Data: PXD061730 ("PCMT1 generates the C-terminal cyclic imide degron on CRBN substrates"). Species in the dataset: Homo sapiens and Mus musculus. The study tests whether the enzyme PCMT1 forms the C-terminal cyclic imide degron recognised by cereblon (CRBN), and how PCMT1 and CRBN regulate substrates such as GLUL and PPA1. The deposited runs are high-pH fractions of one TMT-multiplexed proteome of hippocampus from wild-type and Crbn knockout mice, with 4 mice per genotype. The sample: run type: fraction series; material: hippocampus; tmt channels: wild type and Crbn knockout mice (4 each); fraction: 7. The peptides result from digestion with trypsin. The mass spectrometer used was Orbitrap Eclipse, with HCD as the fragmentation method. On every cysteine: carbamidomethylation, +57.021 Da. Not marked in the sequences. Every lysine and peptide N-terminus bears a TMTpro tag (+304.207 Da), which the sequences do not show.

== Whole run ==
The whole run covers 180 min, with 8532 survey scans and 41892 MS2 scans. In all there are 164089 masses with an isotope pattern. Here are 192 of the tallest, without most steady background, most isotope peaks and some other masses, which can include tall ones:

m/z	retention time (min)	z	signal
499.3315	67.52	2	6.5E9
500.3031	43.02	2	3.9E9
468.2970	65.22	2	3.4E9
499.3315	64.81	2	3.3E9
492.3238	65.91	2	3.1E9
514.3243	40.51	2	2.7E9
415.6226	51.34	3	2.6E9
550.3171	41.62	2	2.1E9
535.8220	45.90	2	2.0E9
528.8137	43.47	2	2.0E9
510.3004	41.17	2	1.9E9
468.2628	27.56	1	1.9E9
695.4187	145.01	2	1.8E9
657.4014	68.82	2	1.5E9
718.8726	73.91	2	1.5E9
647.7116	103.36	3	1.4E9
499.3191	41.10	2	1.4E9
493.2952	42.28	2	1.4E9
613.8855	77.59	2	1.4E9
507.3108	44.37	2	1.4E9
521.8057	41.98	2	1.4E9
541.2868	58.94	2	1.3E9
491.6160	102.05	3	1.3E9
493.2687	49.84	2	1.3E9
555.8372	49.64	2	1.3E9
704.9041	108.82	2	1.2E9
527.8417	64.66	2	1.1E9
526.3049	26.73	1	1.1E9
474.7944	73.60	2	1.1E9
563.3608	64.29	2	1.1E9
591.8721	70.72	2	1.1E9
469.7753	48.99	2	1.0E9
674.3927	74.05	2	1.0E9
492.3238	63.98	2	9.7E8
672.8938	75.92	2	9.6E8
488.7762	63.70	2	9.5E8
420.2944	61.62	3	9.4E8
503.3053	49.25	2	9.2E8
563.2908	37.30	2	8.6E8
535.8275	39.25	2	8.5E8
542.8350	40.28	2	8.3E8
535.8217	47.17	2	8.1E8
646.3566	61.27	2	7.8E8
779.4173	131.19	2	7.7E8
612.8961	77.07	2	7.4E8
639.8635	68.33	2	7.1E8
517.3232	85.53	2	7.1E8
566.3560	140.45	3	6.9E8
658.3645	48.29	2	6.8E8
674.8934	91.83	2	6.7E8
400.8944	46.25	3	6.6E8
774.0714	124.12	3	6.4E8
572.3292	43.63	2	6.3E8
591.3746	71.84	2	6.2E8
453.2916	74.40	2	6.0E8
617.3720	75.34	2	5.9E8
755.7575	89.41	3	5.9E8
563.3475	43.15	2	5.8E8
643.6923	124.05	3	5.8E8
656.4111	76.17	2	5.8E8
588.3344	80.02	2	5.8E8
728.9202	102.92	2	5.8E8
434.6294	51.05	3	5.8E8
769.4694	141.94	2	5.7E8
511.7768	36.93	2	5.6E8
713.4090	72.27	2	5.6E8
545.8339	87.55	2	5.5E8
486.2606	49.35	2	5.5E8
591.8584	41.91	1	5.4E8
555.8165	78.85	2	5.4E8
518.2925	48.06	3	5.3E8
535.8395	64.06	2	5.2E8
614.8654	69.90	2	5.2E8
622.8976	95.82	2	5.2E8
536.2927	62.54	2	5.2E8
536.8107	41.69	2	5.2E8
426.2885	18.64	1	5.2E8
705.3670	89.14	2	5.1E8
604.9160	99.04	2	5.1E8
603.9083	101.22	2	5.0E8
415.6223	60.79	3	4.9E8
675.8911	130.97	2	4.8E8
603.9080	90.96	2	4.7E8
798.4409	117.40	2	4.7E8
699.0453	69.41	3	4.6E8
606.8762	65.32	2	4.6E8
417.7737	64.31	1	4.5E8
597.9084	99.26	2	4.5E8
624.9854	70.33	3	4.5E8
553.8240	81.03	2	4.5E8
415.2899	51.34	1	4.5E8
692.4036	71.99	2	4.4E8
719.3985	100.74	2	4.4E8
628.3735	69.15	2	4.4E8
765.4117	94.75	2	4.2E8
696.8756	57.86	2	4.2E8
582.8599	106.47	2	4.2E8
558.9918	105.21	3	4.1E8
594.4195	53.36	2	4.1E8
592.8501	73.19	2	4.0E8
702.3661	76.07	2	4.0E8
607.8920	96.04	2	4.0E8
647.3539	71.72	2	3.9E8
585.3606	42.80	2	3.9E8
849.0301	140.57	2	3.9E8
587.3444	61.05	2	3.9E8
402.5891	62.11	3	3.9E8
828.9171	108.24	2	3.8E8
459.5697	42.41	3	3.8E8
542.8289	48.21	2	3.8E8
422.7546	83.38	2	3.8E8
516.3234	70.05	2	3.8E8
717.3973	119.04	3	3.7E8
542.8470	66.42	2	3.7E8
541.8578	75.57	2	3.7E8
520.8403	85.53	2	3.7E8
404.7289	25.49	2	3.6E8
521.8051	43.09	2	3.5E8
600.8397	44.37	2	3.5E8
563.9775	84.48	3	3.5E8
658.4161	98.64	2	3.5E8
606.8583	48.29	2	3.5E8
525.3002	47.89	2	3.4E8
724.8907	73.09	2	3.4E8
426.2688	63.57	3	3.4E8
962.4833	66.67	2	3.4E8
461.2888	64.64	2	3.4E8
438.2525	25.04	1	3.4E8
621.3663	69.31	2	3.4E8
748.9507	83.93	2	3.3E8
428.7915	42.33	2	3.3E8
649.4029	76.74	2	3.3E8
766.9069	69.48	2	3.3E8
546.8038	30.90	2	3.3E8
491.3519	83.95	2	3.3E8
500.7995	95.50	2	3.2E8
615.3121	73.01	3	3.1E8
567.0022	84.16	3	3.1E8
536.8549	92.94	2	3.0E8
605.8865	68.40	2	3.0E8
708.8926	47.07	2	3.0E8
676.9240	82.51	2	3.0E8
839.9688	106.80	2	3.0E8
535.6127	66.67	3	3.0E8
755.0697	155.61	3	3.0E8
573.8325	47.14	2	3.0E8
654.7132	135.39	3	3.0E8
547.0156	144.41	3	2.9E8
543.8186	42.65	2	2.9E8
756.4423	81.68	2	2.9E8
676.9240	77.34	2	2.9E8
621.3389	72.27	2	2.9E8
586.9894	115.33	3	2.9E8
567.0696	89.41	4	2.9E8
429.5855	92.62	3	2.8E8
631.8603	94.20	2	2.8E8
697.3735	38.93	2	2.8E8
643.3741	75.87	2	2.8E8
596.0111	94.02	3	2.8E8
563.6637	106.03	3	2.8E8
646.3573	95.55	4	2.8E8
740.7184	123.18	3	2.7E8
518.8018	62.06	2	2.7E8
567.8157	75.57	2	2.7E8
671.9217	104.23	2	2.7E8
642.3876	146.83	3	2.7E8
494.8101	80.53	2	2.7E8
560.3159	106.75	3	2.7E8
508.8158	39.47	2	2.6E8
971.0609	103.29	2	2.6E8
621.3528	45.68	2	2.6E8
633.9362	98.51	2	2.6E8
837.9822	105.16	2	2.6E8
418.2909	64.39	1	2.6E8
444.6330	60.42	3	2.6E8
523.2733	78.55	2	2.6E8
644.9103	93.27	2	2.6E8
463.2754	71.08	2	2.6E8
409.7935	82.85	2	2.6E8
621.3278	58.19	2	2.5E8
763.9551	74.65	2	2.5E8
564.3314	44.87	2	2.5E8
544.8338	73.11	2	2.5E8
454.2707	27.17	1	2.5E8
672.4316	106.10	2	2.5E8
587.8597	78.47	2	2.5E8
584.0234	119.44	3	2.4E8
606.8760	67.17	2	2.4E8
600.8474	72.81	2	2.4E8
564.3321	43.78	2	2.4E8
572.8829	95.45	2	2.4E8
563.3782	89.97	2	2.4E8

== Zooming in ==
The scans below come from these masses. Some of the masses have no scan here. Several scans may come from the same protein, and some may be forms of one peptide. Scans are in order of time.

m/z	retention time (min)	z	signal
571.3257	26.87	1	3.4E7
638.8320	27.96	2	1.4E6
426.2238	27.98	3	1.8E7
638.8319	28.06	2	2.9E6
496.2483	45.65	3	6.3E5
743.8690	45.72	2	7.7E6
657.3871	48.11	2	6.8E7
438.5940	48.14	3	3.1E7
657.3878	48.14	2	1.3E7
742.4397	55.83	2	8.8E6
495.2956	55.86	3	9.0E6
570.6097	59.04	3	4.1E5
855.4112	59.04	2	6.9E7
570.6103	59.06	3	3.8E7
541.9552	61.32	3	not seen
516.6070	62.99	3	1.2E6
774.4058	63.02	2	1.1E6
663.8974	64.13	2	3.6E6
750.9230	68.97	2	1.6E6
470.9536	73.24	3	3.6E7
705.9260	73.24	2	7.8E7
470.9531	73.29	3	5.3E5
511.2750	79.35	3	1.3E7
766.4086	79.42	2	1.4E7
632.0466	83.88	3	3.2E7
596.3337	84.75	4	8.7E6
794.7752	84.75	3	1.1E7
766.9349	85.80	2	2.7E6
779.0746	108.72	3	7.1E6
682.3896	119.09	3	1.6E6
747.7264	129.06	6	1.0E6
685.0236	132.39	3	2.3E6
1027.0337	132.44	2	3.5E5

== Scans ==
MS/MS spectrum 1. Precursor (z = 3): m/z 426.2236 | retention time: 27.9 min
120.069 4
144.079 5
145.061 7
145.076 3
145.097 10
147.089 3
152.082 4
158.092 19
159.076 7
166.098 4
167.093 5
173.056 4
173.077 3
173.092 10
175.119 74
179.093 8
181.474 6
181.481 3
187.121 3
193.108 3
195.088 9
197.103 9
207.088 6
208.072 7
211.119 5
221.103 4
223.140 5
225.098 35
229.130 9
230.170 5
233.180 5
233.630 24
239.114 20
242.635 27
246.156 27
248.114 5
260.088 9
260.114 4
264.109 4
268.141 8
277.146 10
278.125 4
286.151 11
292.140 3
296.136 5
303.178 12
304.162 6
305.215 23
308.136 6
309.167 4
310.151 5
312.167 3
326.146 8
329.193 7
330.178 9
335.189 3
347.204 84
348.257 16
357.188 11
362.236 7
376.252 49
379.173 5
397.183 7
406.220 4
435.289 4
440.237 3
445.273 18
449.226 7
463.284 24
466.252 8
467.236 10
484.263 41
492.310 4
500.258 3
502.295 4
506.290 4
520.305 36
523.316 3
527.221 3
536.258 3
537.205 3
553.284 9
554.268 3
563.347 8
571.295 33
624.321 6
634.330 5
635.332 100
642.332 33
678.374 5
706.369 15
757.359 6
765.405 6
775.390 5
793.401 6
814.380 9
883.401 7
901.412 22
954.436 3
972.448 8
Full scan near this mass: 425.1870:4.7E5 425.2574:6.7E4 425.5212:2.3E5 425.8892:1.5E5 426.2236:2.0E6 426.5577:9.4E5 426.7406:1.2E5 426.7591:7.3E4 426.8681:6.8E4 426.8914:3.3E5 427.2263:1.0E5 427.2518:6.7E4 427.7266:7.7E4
Best match: ASGDASHTAR (firm, 99%)
Fragment matches: 175.119 -> y1 +R; 246.156 -> y2 +A; 347.204 -> y3 +T; 484.263 -> y4 +H; 242.635 -> y4++; 571.295 -> y5 +S; 286.151 -> y5++; 642.332 -> y6 +A; 757.359 -> y7 +D; 814.380 -> y8 +G; 901.412 -> y9 +S; 376.252 -> b1 +A; 463.284 -> b2 +S; 520.305 -> b3 +G; 635.332 -> b4 +D; 706.369 -> b5 +A; 793.401 -> b6 +S; 158.092 -> y1-NH3; 229.130 -> y2-NH3; 329.193 -> y3-H2O; 330.178 -> y3-NH3; 466.252 -> y4-H2O; 467.236 -> y4-NH3; 233.630 -> y4-H2O++; 553.284 -> y5-H2O; 554.268 -> y5-NH3; 277.146 -> y5-H2O++; 624.321 -> y6-H2O; 883.401 -> y9-H2O; 445.273 -> b2-H2O; 502.295 -> b3-H2O; 775.390 -> b6-H2O; 348.257 -> a1; 435.289 -> a2; 492.310 -> a3; 678.374 -> a5; 765.405 -> a6; 145.061 -> int. SG; 145.097 -> int. TA-CO; 159.076 -> int. AS; 173.056 -> int. GD; 173.092 -> int. TA; 197.103 -> int. SH-CO; 207.088 -> int. SH-H2O; 211.119 -> int. HT-CO; 221.103 -> int. HT-H2O; 225.098 -> int. SH; 239.114 -> int. HT; 260.088 -> int. SGD; 278.125 -> int. ASH-H2O; 292.140 -> int. HTA-H2O; 296.136 -> int. ASH; 308.136 -> int. SHT-H2O; 310.151 -> int. HTA; 326.146 -> int. SHT; 397.183 -> int. ASHT; 305.215 -> cleaved tag

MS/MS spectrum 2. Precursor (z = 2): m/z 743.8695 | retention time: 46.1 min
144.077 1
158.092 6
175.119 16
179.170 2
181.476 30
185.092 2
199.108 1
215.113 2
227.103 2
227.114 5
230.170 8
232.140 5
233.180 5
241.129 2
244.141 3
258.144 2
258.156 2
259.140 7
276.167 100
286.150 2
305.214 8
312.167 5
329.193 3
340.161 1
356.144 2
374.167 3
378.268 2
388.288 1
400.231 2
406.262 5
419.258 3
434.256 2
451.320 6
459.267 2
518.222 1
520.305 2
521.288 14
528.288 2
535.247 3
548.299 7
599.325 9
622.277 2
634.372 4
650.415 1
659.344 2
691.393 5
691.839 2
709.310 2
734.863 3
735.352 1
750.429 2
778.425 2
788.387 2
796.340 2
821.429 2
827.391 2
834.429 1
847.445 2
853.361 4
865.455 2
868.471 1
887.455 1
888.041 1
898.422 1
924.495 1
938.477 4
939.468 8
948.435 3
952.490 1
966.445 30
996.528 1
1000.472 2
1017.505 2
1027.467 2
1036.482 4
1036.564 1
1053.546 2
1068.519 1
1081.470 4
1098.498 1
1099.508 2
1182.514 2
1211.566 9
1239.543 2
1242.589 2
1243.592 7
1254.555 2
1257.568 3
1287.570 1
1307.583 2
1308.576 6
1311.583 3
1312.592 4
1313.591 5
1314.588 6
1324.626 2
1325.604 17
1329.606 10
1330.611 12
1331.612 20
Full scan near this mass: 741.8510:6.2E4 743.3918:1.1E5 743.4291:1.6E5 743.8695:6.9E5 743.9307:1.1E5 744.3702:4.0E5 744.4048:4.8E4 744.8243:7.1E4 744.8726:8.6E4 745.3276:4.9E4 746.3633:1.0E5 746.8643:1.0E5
Best match: TDLGSSSSGDTR (firm, 99%)
Fragment matches: 175.119 -> y1 +R; 276.167 -> y2 +T; 535.247 -> y5 +SGD; 622.277 -> y6 +S; 709.310 -> y7 +S; 796.340 -> y8 +S; 853.361 -> y9 +G; 966.445 -> y10 +L; 1081.470 -> y11 +D; 406.262 -> b1 +T; 521.288 -> b2 +D; 634.372 -> b3 +L; 691.393 -> b4 +G; 778.425 -> b5 +S; 865.455 -> b6 +S; 952.490 -> b7 +S; 1211.566 -> b10 +SGD; 158.092 -> y1-NH3; 258.156 -> y2-H2O; 259.140 -> y2-NH3; 374.167 -> y3-NH3; 518.222 -> y5-NH3; 948.435 -> y10-H2O; 847.445 -> b6-H2O; 378.268 -> a1; 750.429 -> a5; 924.495 -> a7; 734.863 -> precursor-H2O++; 735.352 -> precursor-NH3++; 258.144 -> int. LGS; 305.214 -> cleaved tag

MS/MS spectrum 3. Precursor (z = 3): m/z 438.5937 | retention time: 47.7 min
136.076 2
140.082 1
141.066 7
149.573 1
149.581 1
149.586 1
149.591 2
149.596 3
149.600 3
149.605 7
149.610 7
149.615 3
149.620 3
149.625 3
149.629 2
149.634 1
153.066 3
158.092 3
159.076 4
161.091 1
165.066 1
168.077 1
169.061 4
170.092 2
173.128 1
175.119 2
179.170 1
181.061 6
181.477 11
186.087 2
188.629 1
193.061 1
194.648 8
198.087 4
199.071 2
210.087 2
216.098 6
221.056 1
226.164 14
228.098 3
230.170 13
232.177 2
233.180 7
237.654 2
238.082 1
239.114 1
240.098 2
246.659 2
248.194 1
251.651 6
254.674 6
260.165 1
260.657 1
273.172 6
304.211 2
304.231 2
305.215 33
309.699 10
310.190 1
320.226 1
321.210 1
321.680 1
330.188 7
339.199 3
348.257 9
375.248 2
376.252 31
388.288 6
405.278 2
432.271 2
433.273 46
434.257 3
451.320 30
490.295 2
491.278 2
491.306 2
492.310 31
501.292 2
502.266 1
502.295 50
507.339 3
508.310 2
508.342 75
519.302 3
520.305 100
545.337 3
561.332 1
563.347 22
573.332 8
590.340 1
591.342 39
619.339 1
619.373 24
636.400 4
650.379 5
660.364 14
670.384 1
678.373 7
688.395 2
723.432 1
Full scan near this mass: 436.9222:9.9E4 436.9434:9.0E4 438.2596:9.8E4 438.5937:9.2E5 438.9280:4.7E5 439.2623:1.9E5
Best match: AGSASQGK (firm, 99%)
Fragment matches: 451.320 -> y1 +K; 226.164 -> y1++; 508.342 -> y2 +G; 254.674 -> y2++; 636.400 -> y3 +Q; 723.432 -> y4 +S; 376.252 -> b1 +A; 433.273 -> b2 +G; 520.305 -> b3 +S; 591.342 -> b4 +A; 678.373 -> b5 +S; 619.373 -> y3-NH3; 310.190 -> y3-NH3++; 502.295 -> b3-H2O; 573.332 -> b4-H2O; 660.364 -> b5-H2O; 348.257 -> a1; 405.278 -> a2; 492.310 -> a3; 563.347 -> a4; 650.379 -> a5; 141.066 -> int. SA-H2O; 158.092 -> int. QG-CO; 159.076 -> int. SA; 186.087 -> int. QG; 198.087 -> int. SQ-H2O; 216.098 -> int. SQ; 305.215 -> cleaved tag

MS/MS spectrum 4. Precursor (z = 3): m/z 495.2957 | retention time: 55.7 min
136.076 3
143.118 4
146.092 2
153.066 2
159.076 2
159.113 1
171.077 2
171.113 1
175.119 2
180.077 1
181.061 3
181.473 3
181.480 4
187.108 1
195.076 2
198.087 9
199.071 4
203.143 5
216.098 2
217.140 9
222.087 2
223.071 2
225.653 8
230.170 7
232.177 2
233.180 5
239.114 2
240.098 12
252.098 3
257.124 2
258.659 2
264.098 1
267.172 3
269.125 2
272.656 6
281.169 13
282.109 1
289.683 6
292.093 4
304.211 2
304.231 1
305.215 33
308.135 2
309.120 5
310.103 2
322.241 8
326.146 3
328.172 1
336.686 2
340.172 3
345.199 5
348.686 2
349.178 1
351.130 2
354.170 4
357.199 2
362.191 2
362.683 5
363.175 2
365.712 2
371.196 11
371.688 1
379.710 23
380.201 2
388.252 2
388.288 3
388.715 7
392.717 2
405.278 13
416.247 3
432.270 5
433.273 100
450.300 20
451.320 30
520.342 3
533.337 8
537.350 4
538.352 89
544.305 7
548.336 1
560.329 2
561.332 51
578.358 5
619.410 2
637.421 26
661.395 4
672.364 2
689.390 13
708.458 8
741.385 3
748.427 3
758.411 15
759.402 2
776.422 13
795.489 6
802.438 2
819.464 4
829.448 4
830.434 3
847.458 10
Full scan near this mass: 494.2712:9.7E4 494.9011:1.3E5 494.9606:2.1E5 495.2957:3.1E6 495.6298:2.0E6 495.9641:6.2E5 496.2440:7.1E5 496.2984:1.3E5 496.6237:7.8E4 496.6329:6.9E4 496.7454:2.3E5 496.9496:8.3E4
Best match: QQQSAVSK (firm, 99%)
Fragment matches: 451.320 -> y1 +K; 538.352 -> y2 +S; 637.421 -> y3 +V; 708.458 -> y4 +A; 795.489 -> y5 +S; 433.273 -> b1 +Q; 561.332 -> b2 +Q; 689.390 -> b3 +Q; 776.422 -> b4 +S; 847.458 -> b5 +A; 520.342 -> y2-H2O; 619.410 -> y3-H2O; 544.305 -> b2-NH3; 672.364 -> b3-NH3; 758.411 -> b4-H2O; 759.402 -> b4-NH3; 829.448 -> b5-H2O; 830.434 -> b5-NH3; 405.278 -> a1; 533.337 -> a2; 661.395 -> a3; 748.427 -> a4; 819.464 -> a5; 143.118 -> int. AV-CO; 159.076 -> int. SA; 159.113 -> int. VS-CO; 171.113 -> int. AV; 187.108 -> int. VS; 198.087 -> int. QS-H2O; 216.098 -> int. QS; 257.124 -> int. QQ; 305.215 -> cleaved tag

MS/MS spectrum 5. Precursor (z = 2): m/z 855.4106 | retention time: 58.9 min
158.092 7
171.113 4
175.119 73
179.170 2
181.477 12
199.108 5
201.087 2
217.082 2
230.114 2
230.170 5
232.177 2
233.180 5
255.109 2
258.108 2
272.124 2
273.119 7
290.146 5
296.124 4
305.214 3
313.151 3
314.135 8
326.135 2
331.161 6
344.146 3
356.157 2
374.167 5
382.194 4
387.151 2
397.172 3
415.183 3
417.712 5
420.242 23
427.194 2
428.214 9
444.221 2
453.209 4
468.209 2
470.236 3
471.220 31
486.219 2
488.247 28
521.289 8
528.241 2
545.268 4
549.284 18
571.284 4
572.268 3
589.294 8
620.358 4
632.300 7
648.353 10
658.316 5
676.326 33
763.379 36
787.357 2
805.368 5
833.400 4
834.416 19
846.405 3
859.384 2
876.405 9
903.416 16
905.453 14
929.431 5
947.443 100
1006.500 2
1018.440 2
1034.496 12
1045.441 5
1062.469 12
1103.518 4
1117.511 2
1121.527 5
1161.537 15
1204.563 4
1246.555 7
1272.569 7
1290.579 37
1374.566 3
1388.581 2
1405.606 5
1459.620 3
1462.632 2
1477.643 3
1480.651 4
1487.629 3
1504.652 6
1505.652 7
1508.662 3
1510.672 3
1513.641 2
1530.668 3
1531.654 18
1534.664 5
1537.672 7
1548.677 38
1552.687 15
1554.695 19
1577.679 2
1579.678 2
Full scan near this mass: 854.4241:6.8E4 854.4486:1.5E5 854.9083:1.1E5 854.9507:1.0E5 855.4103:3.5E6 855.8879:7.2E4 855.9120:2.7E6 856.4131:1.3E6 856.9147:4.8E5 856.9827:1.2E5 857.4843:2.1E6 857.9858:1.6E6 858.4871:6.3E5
Best match: DEVDAAESTPTDR (firm, 99%)
Fragment matches: 175.119 -> y1 +R; 290.146 -> y2 +D; 488.247 -> y4 +PT; 589.294 -> y5 +T; 676.326 -> y6 +S; 805.368 -> y7 +E; 876.405 -> y8 +A; 947.443 -> y9 +A; 1062.469 -> y10 +D; 1161.537 -> y11 +V; 1290.579 -> y12 +E; 420.242 -> b1 +D; 549.284 -> b2 +E; 648.353 -> b3 +V; 763.379 -> b4 +D; 834.416 -> b5 +A; 905.453 -> b6 +A; 1034.496 -> b7 +E; 1121.527 -> b8 +S; 158.092 -> y1-NH3; 273.119 -> y2-NH3; 374.167 -> y3-NH3; 470.236 -> y4-H2O; 471.220 -> y4-NH3; 571.284 -> y5-H2O; 572.268 -> y5-NH3; 658.316 -> y6-H2O; 787.357 -> y7-H2O; 859.384 -> y8-NH3; 929.431 -> y9-H2O; 1045.441 -> y10-NH3; 1272.569 -> y12-H2O; 1103.518 -> b8-H2O; 1204.563 -> b9-H2O; 521.289 -> a2; 620.358 -> a3; 1006.500 -> a7; 846.405 -> precursor-H2O++; 171.113 -> int. TP-CO; 199.108 -> int. TP; 201.087 -> int. AE; 217.082 -> int. ES; 258.108 -> int. DAA; 272.124 -> int. AAE; 296.124 -> int. PTD-H2O; 314.135 -> int. PTD; 326.135 -> int. EVD-H2O; 344.146 -> int. EVD; 387.151 -> int. DAAE; 415.183 -> int. EVDA; 305.214 -> cleaved tag

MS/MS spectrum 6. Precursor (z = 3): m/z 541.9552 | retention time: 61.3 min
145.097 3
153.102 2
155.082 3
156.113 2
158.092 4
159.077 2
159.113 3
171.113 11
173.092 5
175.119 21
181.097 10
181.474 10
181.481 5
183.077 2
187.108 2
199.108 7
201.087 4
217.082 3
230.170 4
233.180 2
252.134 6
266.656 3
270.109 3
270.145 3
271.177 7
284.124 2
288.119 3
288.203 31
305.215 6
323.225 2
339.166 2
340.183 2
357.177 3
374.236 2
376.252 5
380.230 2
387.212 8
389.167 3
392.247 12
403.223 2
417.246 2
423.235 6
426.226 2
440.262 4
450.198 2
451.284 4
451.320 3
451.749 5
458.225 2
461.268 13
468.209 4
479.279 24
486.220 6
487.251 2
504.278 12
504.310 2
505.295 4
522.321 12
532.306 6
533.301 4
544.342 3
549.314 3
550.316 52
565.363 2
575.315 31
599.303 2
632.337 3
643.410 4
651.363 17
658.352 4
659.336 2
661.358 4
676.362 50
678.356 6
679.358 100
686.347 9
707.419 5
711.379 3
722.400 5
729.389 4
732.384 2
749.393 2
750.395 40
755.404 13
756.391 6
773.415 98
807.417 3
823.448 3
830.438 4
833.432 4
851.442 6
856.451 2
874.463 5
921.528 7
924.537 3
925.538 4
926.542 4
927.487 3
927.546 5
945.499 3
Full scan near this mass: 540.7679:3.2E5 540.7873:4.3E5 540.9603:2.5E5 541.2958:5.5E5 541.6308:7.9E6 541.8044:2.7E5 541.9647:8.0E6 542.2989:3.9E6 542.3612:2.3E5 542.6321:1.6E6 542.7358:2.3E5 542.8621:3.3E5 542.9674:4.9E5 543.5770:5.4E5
Best match: SSAEATPTASEIR (firm, 99%)
Fragment matches: 175.119 -> y1 +R; 288.203 -> y2 +I; 417.246 -> y3 +E; 504.278 -> y4 +S; 575.315 -> y5 +A; 676.362 -> y6 +T; 773.415 -> y7 +P; 387.212 -> y7++; 874.463 -> y8 +T; 945.499 -> y9 +A; 392.247 -> b1 +S; 479.279 -> b2 +S; 550.316 -> b3 +A; 679.358 -> b4 +E; 750.395 -> b5 +A; 851.442 -> b6 +T; 158.092 -> y1-NH3; 271.177 -> y2-NH3; 487.251 -> y4-NH3; 658.352 -> y6-H2O; 659.336 -> y6-NH3; 755.404 -> y7-H2O; 756.391 -> y7-NH3; 856.451 -> y8-H2O; 927.487 -> y9-H2O; 461.268 -> b2-H2O; 532.306 -> b3-H2O; 732.384 -> b5-H2O; 833.432 -> b6-H2O; 451.284 -> a2; 522.321 -> a3; 651.363 -> a4; 722.400 -> a5; 823.448 -> a6; 145.097 -> int. AT-CO; 155.082 -> int. AT-H2O; 159.077 -> int. SA; 171.113 -> int. TP-CO; 173.092 -> int. AT; 181.097 -> int. TP-H2O; 183.077 -> int. AE-H2O; 199.108 -> int. TP; 201.087 -> int. AE; 217.082 -> int. SE; 252.134 -> int. ATP-H2O; 270.109 -> int. SAE-H2O; 270.145 -> int. ATP; 288.119 -> int. SAE; 357.177 -> int. PTAS; 389.167 -> int. TASE; 486.220 -> int. PTASE; 599.303 -> int. PTASEI; 305.215 -> cleaved tag

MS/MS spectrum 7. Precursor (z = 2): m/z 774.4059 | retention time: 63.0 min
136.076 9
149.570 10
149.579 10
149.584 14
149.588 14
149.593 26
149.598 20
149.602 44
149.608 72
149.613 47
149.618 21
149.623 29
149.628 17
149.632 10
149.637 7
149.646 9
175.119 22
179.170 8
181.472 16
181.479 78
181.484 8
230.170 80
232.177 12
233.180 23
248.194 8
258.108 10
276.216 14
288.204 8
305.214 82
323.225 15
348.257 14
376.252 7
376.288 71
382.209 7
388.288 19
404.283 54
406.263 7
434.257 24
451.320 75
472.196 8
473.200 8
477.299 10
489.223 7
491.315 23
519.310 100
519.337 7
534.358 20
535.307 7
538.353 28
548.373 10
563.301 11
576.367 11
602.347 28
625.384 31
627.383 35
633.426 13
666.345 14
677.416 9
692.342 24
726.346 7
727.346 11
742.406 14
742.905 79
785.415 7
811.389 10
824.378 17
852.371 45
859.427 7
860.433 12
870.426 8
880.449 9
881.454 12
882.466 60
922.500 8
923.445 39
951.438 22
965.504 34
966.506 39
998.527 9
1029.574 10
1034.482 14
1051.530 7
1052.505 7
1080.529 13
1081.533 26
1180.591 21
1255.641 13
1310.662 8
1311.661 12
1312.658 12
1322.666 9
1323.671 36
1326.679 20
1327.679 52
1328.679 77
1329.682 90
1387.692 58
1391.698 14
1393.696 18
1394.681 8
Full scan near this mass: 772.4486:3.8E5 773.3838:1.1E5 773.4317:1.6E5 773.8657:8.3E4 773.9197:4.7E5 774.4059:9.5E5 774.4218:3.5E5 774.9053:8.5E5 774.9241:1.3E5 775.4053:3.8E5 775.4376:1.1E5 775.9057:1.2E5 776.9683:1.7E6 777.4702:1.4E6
Best match: VDM(+15.99)PCSSK (firm, 99%)
Fragment matches: 451.320 -> y1 +K; 538.353 -> y2 +S; 625.384 -> y3 +S; 785.415 -> y4 +C; 882.466 -> y5 +P; 404.283 -> b1 +V; 519.310 -> b2 +D; 666.345 -> b3 +M(+15.99); 965.504 -> y6-CH4SO; 1080.529 -> y7-CH4SO; 602.347 -> b3-CH4SO; 859.427 -> b5-CH4SO; 376.288 -> a1; 491.315 -> a2; 742.406 -> precursor-CH4SO++; 305.214 -> cleaved tag; 966.506 -> y6-CH4SO 13C
Another precursor seems to contribute: ATVTPGVQPGCR [z=2] - 175.119 -> y1; 477.299 -> b2; 489.223 -> y4; 576.367 -> b3; 677.416 -> b4; 870.426 -> y8

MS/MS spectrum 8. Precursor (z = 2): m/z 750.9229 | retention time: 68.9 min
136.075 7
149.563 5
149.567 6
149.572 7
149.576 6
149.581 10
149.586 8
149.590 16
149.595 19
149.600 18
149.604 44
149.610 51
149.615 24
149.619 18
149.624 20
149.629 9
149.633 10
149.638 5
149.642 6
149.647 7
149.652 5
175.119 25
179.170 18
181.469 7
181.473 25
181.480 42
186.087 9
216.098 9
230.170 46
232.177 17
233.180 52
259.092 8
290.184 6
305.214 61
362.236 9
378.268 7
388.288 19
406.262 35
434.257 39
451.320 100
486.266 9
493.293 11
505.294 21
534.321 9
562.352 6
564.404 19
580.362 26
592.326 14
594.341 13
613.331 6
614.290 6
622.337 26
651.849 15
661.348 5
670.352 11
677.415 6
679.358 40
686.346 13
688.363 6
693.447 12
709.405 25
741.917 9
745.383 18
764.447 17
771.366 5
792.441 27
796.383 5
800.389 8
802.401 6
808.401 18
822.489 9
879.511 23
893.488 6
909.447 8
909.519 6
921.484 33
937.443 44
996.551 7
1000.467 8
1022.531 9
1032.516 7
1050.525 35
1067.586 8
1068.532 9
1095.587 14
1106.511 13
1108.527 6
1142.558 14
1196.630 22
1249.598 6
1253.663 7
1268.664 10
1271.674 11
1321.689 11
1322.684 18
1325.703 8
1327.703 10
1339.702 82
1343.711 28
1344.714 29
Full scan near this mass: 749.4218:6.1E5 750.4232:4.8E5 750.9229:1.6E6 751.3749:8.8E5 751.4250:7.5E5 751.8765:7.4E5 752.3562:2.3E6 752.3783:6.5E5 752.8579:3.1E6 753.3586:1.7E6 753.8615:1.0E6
Best match: TSEGLEQ(+0.98)K (firm, 99%)
Fragment matches: 451.320 -> y1 +K; 580.362 -> y2 +Q(+0.98); 709.405 -> y3 +E; 822.489 -> y4 +L; 879.511 -> y5 +G; 1095.587 -> y7 +SE; 406.262 -> b1 +T; 493.293 -> b2 +S; 622.337 -> b3 +E; 679.358 -> b4 +G; 792.441 -> b5 +L; 921.484 -> b6 +E; 1050.525 -> b7 +Q(+0.98); 562.352 -> y2-H2O; 661.348 -> b4-H2O; 1032.516 -> b7-H2O; 378.268 -> a1; 594.341 -> a3; 764.447 -> a5; 893.488 -> a6; 1022.531 -> a7; 741.917 -> precursor-H2O++; 305.214 -> cleaved tag

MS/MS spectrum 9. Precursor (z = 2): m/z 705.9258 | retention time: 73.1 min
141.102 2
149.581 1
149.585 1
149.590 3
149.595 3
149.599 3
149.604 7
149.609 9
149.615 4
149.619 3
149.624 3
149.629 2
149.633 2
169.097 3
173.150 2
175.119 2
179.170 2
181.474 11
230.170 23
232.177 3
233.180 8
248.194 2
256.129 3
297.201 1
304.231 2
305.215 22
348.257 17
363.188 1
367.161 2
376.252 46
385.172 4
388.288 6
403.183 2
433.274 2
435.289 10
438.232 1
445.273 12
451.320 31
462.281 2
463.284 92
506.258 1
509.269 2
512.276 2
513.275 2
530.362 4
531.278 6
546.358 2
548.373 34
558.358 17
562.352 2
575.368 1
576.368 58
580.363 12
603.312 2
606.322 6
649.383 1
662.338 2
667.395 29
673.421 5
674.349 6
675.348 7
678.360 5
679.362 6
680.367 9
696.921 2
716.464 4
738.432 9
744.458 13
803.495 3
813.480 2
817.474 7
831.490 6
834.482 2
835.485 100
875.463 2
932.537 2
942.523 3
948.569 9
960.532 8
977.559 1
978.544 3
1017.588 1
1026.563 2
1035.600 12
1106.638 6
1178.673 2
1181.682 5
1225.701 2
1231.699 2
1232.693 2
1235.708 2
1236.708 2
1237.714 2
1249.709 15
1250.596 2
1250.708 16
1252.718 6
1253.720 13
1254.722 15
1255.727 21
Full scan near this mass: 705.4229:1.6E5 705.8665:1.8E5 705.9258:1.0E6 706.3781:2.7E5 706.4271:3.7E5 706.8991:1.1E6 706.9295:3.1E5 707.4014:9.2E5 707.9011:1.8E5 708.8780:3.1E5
Best match: ASLPASEK (firm, 99%)
Fragment matches: 451.320 -> y1 +K; 580.363 -> y2 +E; 667.395 -> y3 +S; 738.432 -> y4 +A; 835.485 -> y5 +P; 948.569 -> y6 +L; 1035.600 -> y7 +S; 376.252 -> b1 +A; 463.284 -> b2 +S; 576.368 -> b3 +L; 673.421 -> b4 +P; 744.458 -> b5 +A; 831.490 -> b6 +S; 960.532 -> b7 +E; 562.352 -> y2-H2O; 649.383 -> y3-H2O; 817.474 -> y5-H2O; 1017.588 -> y7-H2O; 445.273 -> b2-H2O; 558.358 -> b3-H2O; 813.480 -> b6-H2O; 942.523 -> b7-H2O; 348.257 -> a1; 435.289 -> a2; 548.373 -> a3; 716.464 -> a5; 803.495 -> a6; 932.537 -> a7; 696.921 -> precursor-H2O++; 141.102 -> int. PA-CO; 169.097 -> int. PA; 256.129 -> int. PAS; 385.172 -> int. PASE; 305.215 -> cleaved tag

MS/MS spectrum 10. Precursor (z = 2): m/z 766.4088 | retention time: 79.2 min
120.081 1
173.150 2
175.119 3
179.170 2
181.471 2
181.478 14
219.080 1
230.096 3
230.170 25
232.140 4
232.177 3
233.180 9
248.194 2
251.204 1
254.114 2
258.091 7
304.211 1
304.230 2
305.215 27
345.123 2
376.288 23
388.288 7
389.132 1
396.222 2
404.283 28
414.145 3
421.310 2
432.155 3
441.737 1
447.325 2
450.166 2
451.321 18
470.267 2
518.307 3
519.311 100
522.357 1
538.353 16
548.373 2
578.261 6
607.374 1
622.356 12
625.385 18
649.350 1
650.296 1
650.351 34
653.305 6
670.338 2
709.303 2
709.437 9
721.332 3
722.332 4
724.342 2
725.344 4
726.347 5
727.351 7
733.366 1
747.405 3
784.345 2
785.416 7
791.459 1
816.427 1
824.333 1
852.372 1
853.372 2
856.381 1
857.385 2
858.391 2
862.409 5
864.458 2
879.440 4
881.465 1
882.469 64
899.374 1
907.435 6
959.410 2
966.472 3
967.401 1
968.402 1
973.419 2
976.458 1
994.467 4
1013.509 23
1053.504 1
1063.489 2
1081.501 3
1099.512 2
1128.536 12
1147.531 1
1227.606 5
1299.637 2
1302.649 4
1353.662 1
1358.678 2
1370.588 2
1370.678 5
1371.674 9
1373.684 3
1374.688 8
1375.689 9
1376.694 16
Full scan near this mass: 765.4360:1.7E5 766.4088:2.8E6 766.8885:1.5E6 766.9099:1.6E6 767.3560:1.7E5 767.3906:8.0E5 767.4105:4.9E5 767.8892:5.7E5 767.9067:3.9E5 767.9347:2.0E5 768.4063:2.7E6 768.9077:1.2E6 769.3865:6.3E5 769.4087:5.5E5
Compared with scan 7, the neutral mass is about 15.99 Da lighter. Shared peaks include that scan's b1, b2, y1, y2, y3, y4 and y5. Shifted by that mass: that scan's b3 to 650.351.
Best match: VDMPCSSK (firm, 99%)
Fragment matches: 451.321 -> y1 +K; 538.353 -> y2 +S; 625.385 -> y3 +S; 785.416 -> y4 +C; 882.469 -> y5 +P; 441.737 -> y5++; 1013.509 -> y6 +M; 1128.536 -> y7 +D; 404.283 -> b1 +V; 519.311 -> b2 +D; 650.351 -> b3 +M; 747.405 -> b4 +P; 907.435 -> b5 +C; 994.467 -> b6 +S; 1081.501 -> b7 +S; 607.374 -> y3-H2O; 864.458 -> y5-H2O; 976.458 -> b6-H2O; 1063.489 -> b7-H2O; 376.288 -> a1; 622.356 -> a3; 879.440 -> a5; 966.472 -> a6; 1053.504 -> a7; 230.096 -> int. PC-CO; 258.091 -> int. PC; 345.123 -> int. PCS; 389.132 -> int. MPC; 432.155 -> int. PCSS; 305.215 -> cleaved tag

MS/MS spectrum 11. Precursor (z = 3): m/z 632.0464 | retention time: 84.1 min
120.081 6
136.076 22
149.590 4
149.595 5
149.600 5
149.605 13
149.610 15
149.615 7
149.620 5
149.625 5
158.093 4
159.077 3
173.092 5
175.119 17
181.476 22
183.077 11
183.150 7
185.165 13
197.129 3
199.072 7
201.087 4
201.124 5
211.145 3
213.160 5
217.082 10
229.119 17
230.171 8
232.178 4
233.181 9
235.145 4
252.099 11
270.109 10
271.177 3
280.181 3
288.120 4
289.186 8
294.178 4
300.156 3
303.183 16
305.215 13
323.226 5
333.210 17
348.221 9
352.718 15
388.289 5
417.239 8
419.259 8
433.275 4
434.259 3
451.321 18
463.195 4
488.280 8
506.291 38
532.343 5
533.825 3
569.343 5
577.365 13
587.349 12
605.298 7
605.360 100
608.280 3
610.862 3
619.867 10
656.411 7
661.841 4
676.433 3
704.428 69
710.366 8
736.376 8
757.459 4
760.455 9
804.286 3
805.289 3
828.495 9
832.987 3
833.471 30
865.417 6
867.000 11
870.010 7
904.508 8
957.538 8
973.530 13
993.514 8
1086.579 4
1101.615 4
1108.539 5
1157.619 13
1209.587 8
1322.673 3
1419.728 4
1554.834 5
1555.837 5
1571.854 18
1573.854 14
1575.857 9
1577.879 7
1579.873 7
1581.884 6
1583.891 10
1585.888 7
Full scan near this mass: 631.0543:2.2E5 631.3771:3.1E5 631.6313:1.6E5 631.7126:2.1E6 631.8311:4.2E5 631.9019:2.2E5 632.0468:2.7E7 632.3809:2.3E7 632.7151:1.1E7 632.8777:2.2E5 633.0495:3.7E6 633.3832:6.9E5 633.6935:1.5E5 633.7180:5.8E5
Best match: KAEEATPVTALR (good, 90%)
Fragment matches: 175.119 -> y1 +R; 280.181 -> y5++; 656.411 -> y6 +P; 757.459 -> y7 +T; 828.495 -> y8 +A; 957.538 -> y9 +E; 1086.579 -> y10 +E; 1157.619 -> y11 +A; 533.825 -> b4++; 569.343 -> b5++ +A; 619.867 -> b6++ +T; 158.093 -> y1-NH3; 271.177 -> y2-NH3; 610.862 -> b6-H2O++; 305.215 -> cleaved tag

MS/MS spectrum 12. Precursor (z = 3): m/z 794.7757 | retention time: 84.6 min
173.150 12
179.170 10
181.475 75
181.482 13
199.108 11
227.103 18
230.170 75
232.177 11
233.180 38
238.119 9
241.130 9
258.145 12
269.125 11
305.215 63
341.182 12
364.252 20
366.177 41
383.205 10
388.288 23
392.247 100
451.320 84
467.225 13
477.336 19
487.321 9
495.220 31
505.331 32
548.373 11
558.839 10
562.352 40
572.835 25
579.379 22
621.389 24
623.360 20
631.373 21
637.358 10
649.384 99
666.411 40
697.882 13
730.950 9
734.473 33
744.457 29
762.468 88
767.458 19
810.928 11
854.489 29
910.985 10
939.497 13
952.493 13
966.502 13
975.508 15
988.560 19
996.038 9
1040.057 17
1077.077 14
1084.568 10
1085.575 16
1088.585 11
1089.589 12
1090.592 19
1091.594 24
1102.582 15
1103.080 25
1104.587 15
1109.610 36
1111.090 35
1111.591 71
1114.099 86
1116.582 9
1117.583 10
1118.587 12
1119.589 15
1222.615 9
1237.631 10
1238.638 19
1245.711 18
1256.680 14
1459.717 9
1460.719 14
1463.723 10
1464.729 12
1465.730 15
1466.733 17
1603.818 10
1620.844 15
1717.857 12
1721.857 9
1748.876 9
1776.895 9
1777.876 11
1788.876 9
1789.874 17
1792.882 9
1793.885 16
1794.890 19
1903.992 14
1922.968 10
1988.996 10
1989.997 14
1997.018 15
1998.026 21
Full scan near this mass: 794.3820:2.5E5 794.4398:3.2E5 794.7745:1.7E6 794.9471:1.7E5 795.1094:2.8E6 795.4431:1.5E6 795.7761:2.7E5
Best match: SIGSLPEREPSASTSQK (firm, 99%)
Fragment matches: 451.320 -> y1 +K; 579.379 -> y2 +Q; 666.411 -> y3 +S; 767.458 -> y4 +T; 854.489 -> y5 +S; 1109.610 -> y8 +PSA; 697.882 -> y10++ +RE; 1620.844 -> y12 +PE; 810.928 -> y12++; 910.985 -> y14++ +SL; 939.497 -> y15++ +G; 996.038 -> y16++ +I; 392.247 -> b1 +S; 505.331 -> b2 +I; 562.352 -> b3 +G; 649.384 -> b4 +S; 762.468 -> b5 +L; 988.560 -> b7 +PE; 572.835 -> b8++ +R; 637.358 -> b9++ +E; 966.502 -> b16++; 1091.594 -> y8-H2O; 1603.818 -> y12-NH3; 487.321 -> b2-H2O; 631.373 -> b4-H2O; 744.457 -> b5-H2O; 1256.680 -> b9-NH3; 364.252 -> a1; 477.336 -> a2; 621.389 -> a4; 734.473 -> a5; 258.145 -> int. IGS; 383.205 -> int. PER; 305.215 -> cleaved tag

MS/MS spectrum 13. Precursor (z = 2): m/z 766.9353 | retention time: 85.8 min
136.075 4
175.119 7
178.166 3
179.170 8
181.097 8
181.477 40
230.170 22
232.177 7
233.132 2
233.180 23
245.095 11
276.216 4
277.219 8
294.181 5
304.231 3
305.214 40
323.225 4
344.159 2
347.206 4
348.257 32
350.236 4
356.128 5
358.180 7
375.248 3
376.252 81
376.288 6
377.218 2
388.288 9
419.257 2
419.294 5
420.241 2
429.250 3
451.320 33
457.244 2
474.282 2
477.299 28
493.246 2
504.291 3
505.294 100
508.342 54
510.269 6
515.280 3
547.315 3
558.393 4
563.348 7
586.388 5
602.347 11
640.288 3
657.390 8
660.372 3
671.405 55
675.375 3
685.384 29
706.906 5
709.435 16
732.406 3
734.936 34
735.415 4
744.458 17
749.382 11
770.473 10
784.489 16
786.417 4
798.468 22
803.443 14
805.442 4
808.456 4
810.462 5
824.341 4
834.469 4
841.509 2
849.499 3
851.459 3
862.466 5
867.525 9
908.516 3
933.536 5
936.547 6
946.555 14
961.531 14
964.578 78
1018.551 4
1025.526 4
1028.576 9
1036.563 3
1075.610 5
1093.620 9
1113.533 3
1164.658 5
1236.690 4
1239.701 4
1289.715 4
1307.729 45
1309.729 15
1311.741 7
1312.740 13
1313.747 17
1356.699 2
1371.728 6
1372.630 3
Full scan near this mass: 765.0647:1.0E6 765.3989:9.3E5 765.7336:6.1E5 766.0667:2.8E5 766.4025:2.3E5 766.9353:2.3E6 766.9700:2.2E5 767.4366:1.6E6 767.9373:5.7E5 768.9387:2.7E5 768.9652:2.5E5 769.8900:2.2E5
Best match: AEPM(+15.99)IYGK (firm, 99%)
Fragment matches: 451.320 -> y1 +K; 508.342 -> y2 +G; 671.405 -> y3 +Y; 784.489 -> y4 +I; 1028.576 -> y6 +PM(+15.99); 376.252 -> b1 +A; 505.294 -> b2 +E; 602.347 -> b3 +P; 749.382 -> b4 +M(+15.99); 862.466 -> b5 +I; 1025.526 -> b6 +Y; 867.525 -> y5-CH4SO; 964.578 -> y6-CH4SO; 1093.620 -> y7-CH4SO; 685.384 -> b4-CH4SO; 798.468 -> b5-CH4SO; 961.531 -> b6-CH4SO; 1018.551 -> b7-CH4SO; 348.257 -> a1; 477.299 -> a2; 834.469 -> a5; 734.936 -> precursor-CH4SO++; 358.180 -> int. PM(+15.99)I; 136.075 -> immonium Y; 305.214 -> cleaved tag

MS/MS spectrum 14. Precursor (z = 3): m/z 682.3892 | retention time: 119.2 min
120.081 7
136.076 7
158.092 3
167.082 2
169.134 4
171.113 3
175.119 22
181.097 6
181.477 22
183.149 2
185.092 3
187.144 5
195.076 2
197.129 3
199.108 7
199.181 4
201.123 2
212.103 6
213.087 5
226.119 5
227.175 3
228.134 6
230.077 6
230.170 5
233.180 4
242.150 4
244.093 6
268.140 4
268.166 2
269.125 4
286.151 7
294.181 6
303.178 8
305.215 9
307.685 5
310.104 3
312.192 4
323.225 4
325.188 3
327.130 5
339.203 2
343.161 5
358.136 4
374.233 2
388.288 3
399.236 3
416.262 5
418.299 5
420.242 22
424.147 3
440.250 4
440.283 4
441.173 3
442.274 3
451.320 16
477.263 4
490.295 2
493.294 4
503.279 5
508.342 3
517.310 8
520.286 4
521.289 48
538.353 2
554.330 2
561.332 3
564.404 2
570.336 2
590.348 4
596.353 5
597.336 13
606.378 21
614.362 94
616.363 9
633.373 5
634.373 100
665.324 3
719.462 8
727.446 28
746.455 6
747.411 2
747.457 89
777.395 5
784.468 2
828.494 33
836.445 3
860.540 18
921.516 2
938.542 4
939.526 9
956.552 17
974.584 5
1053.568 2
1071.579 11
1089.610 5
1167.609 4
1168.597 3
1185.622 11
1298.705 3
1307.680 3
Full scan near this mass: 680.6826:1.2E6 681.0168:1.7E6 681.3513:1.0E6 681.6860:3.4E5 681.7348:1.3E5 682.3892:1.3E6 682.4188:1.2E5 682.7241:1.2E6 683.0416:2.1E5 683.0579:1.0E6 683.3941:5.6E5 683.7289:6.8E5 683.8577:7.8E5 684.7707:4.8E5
Best match: DTILLNDQTLPTIQR (firm, 99%)
Fragment matches: 175.119 -> y1 +R; 303.178 -> y2 +Q; 416.262 -> y3 +I; 517.310 -> y4 +T; 614.362 -> y5 +P; 307.685 -> y5++; 727.446 -> y6 +L; 828.494 -> y7 +T; 956.552 -> y8 +Q; 1071.579 -> y9 +D; 1185.622 -> y10 +N; 1298.705 -> y11 +L; 420.242 -> b1 +D; 521.289 -> b2 +T; 634.373 -> b3 +I; 747.457 -> b4 +L; 860.540 -> b5 +L; 974.584 -> b6 +N; 1089.610 -> b7 +D; 158.092 -> y1-NH3; 286.151 -> y2-NH3; 399.236 -> y3-NH3; 596.353 -> y5-H2O; 597.336 -> y5-NH3; 938.542 -> y8-H2O; 939.526 -> y8-NH3; 1053.568 -> y9-H2O; 1167.609 -> y10-H2O; 1168.597 -> y10-NH3; 503.279 -> b2-H2O; 616.363 -> b3-H2O; 493.294 -> a2; 606.378 -> a3; 719.462 -> a4; 171.113 -> int. PT-CO; 181.097 -> int. PT-H2O; 199.108 -> int. PT; 199.181 -> int. IL-CO; 227.175 -> int. IL; 228.134 -> int. LN; 230.077 -> int. ND; 242.150 -> int. IQ; 244.093 -> int. DQ; 294.181 -> int. TLP-H2O; 312.192 -> int. TLP; 343.161 -> int. LND; 358.136 -> int. NDQ; 440.250 -> int. QTLP; 305.215 -> cleaved tag

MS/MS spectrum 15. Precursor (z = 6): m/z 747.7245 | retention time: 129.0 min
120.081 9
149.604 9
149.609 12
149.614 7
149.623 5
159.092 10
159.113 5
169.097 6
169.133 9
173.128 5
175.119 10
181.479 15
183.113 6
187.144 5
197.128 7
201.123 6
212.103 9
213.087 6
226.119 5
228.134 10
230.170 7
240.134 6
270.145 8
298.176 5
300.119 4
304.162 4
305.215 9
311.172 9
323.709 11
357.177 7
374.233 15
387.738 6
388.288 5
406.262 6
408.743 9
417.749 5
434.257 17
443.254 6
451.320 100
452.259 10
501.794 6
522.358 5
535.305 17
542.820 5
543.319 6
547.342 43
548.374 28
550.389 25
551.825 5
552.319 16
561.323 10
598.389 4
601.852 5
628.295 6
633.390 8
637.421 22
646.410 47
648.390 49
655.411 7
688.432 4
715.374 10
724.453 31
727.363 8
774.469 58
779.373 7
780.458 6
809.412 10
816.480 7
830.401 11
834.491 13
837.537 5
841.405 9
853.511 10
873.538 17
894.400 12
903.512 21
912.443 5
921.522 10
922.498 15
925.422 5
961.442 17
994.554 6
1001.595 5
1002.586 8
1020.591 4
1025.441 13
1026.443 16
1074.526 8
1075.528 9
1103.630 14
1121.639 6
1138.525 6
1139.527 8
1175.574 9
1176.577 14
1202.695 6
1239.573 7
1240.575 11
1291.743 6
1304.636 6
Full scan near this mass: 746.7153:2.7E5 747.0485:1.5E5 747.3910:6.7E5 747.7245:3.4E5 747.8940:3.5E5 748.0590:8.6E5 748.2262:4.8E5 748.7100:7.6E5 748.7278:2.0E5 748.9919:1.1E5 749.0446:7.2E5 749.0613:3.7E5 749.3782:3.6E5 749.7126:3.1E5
Best match: TELVSSVTVAPVTSENVNPVCSGGAGPAAVGN(+0.98)SETLSSVK (speculative, 30%) / TELVSSVTVAPVTSENVN(+0.98)PVCSGGAGPAAVGNSETLSSVK (speculative, 30%) / TELVSSVTVAPVTSEN(+0.98)VNPVCSGGAGPAAVGNSETLSSVK (speculative, 30%)
Fragment matches, assuming the first: 451.320 -> y1 +K; 550.389 -> y2 +V; 637.421 -> y3 +S; 724.453 -> y4 +S; 837.537 -> y5 +L; 406.262 -> b1 +T; 535.305 -> b2 +E; 648.390 -> b3 +L; 834.491 -> b5 +VS; 921.522 -> b6 +S; 1020.591 -> b7 +V; 1121.639 -> b8 +T; 1291.743 -> b10 +VA; 816.480 -> b5-H2O; 903.512 -> b6-H2O; 1002.586 -> b7-H2O; 1103.630 -> b8-H2O; 1202.695 -> b9-H2O; 226.119 -> int. AGP; 228.134 -> int. AVG; 240.134 -> int. PAA; 298.176 -> int. PVT; 311.172 -> int. VNP; 628.295 -> int. PVTSEN; 305.215 -> cleaved tag

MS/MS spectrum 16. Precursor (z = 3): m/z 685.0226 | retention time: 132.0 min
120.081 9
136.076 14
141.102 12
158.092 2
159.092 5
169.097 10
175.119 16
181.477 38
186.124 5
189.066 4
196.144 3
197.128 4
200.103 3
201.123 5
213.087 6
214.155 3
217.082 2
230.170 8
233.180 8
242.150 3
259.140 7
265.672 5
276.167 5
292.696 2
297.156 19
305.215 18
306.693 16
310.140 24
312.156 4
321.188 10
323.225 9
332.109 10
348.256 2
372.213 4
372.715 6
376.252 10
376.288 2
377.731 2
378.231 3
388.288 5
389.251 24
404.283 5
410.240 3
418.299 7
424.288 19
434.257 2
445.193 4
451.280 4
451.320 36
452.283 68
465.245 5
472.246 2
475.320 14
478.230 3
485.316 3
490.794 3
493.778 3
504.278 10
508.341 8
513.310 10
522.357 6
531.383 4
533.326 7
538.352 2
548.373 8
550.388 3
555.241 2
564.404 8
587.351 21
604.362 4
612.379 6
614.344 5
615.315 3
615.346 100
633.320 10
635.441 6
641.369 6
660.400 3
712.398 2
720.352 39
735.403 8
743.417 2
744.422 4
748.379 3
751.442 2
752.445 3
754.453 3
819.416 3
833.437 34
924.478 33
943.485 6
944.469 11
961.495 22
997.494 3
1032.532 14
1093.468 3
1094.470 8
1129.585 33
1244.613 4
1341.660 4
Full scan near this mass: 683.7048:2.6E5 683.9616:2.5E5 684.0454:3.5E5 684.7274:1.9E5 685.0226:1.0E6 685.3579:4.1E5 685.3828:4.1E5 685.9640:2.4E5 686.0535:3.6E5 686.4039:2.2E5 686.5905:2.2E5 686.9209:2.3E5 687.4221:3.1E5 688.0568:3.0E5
Best match: FYPPDPAQLSEDITR (firm, 99%)
Fragment matches: 175.119 -> y1 +R; 276.167 -> y2 +T; 389.251 -> y3 +I; 504.278 -> y4 +D; 633.320 -> y5 +E; 720.352 -> y6 +S; 833.437 -> y7 +L; 961.495 -> y8 +Q; 1032.532 -> y9 +A; 1129.585 -> y10 +P; 1244.613 -> y11 +D; 1341.660 -> y12 +P; 452.283 -> b1 +F; 615.346 -> b2 +Y; 712.398 -> b3 +P; 924.478 -> b5 +PD; 158.092 -> y1-NH3; 259.140 -> y2-NH3; 186.124 -> y3-H2O++; 615.315 -> y5-H2O; 943.485 -> y8-H2O; 944.469 -> y8-NH3; 472.246 -> y8-H2O++; 424.288 -> a1; 587.351 -> a2; 141.102 -> int. PA-CO; 169.097 -> int. PA; 200.103 -> int. AQ; 201.123 -> int. LS; 213.087 -> int. PD; 214.155 -> int. QL-CO; 217.082 -> int. SE; 242.150 -> int. QL; 297.156 -> int. PAQ; 310.140 -> int. PPD; 332.109 -> int. SED; 410.240 -> int. PAQL; 445.193 -> int. LSED; 478.230 -> int. PPDPA; 120.081 -> immonium F; 136.076 -> immonium Y; 305.215 -> cleaved tag

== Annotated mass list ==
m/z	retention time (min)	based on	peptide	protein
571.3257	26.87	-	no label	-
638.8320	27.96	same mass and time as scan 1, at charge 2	ASGDASHTAR	Epb41l3
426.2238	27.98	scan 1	ASGDASHTAR	Epb41l3
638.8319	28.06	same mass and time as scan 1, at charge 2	ASGDASHTAR	Epb41l3
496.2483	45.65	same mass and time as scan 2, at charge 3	TDLGSSSSGDTR	Gprin1
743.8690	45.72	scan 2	TDLGSSSSGDTR	Gprin1
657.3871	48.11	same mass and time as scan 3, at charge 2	AGSASQGK	Gprin1
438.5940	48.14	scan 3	AGSASQGK	Gprin1
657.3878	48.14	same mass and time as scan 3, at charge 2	AGSASQGK	Gprin1
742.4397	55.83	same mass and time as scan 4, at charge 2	QQQSAVSK	Vps50
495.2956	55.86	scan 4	QQQSAVSK	Vps50
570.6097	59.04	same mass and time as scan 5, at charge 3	DEVDAAESTPTDR	Epb41l3
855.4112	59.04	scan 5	DEVDAAESTPTDR	Epb41l3
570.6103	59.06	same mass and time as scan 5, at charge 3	DEVDAAESTPTDR	Epb41l3
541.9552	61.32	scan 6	SSAEATPTASEIR	Gprin1
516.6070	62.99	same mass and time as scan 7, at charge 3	VDM(+15.99)PCSSK	Gprin1
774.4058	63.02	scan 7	VDM(+15.99)PCSSK	Gprin1
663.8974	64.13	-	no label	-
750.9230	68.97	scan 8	TSEGLEQ(+0.98)K	Epb41l3
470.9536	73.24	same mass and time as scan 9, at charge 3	ASLPASEK	Gprin1
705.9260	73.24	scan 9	ASLPASEK	Gprin1
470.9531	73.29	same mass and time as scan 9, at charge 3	ASLPASEK	Gprin1
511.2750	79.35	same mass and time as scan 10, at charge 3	VDMPCSSK	Gprin1
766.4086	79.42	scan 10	VDMPCSSK	Gprin1
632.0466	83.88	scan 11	KAEEATPVTALR	Epb41l3
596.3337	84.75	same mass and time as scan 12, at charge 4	SIGSLPEREPSASTSQK	Gprin1
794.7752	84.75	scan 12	SIGSLPEREPSASTSQK	Gprin1
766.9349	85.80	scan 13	AEPM(+15.99)IYGK	Gprin1
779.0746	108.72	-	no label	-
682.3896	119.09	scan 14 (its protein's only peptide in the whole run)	DTILLNDQTLPTIQR	Ccdc149 (rests on one peptide)
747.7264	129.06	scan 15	TELVSSVTVAPVTSENVNPVCSGGAGPAAVGN(+0.98)SETLSSVK (uncertain)	Gprin1
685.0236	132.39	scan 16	FYPPDPAQLSEDITR	Epb41l3
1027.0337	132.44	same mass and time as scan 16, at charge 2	FYPPDPAQLSEDITR	Epb41l3

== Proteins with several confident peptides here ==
- Scans 1, 5, 8, 11 and 16: 5 peptides of Band 4.1-like protein 3 (Epb41l3, Q9WV92). These scans cover residues 196-210, 513-524, 707-729 and 778-785 of its 929 residues.
- Scans 2, 3, 6, 7, 9, 10, 12, 13 and 15: 8 peptides of G protein-regulated inducer of neurite outgrowth 1 (Gprin1, Q3UNH4). These scans cover residues 86-98, 138-145, 170-177, 263-302, 428-439, 467-474, 483-490 and 665-681 of its 932 residues.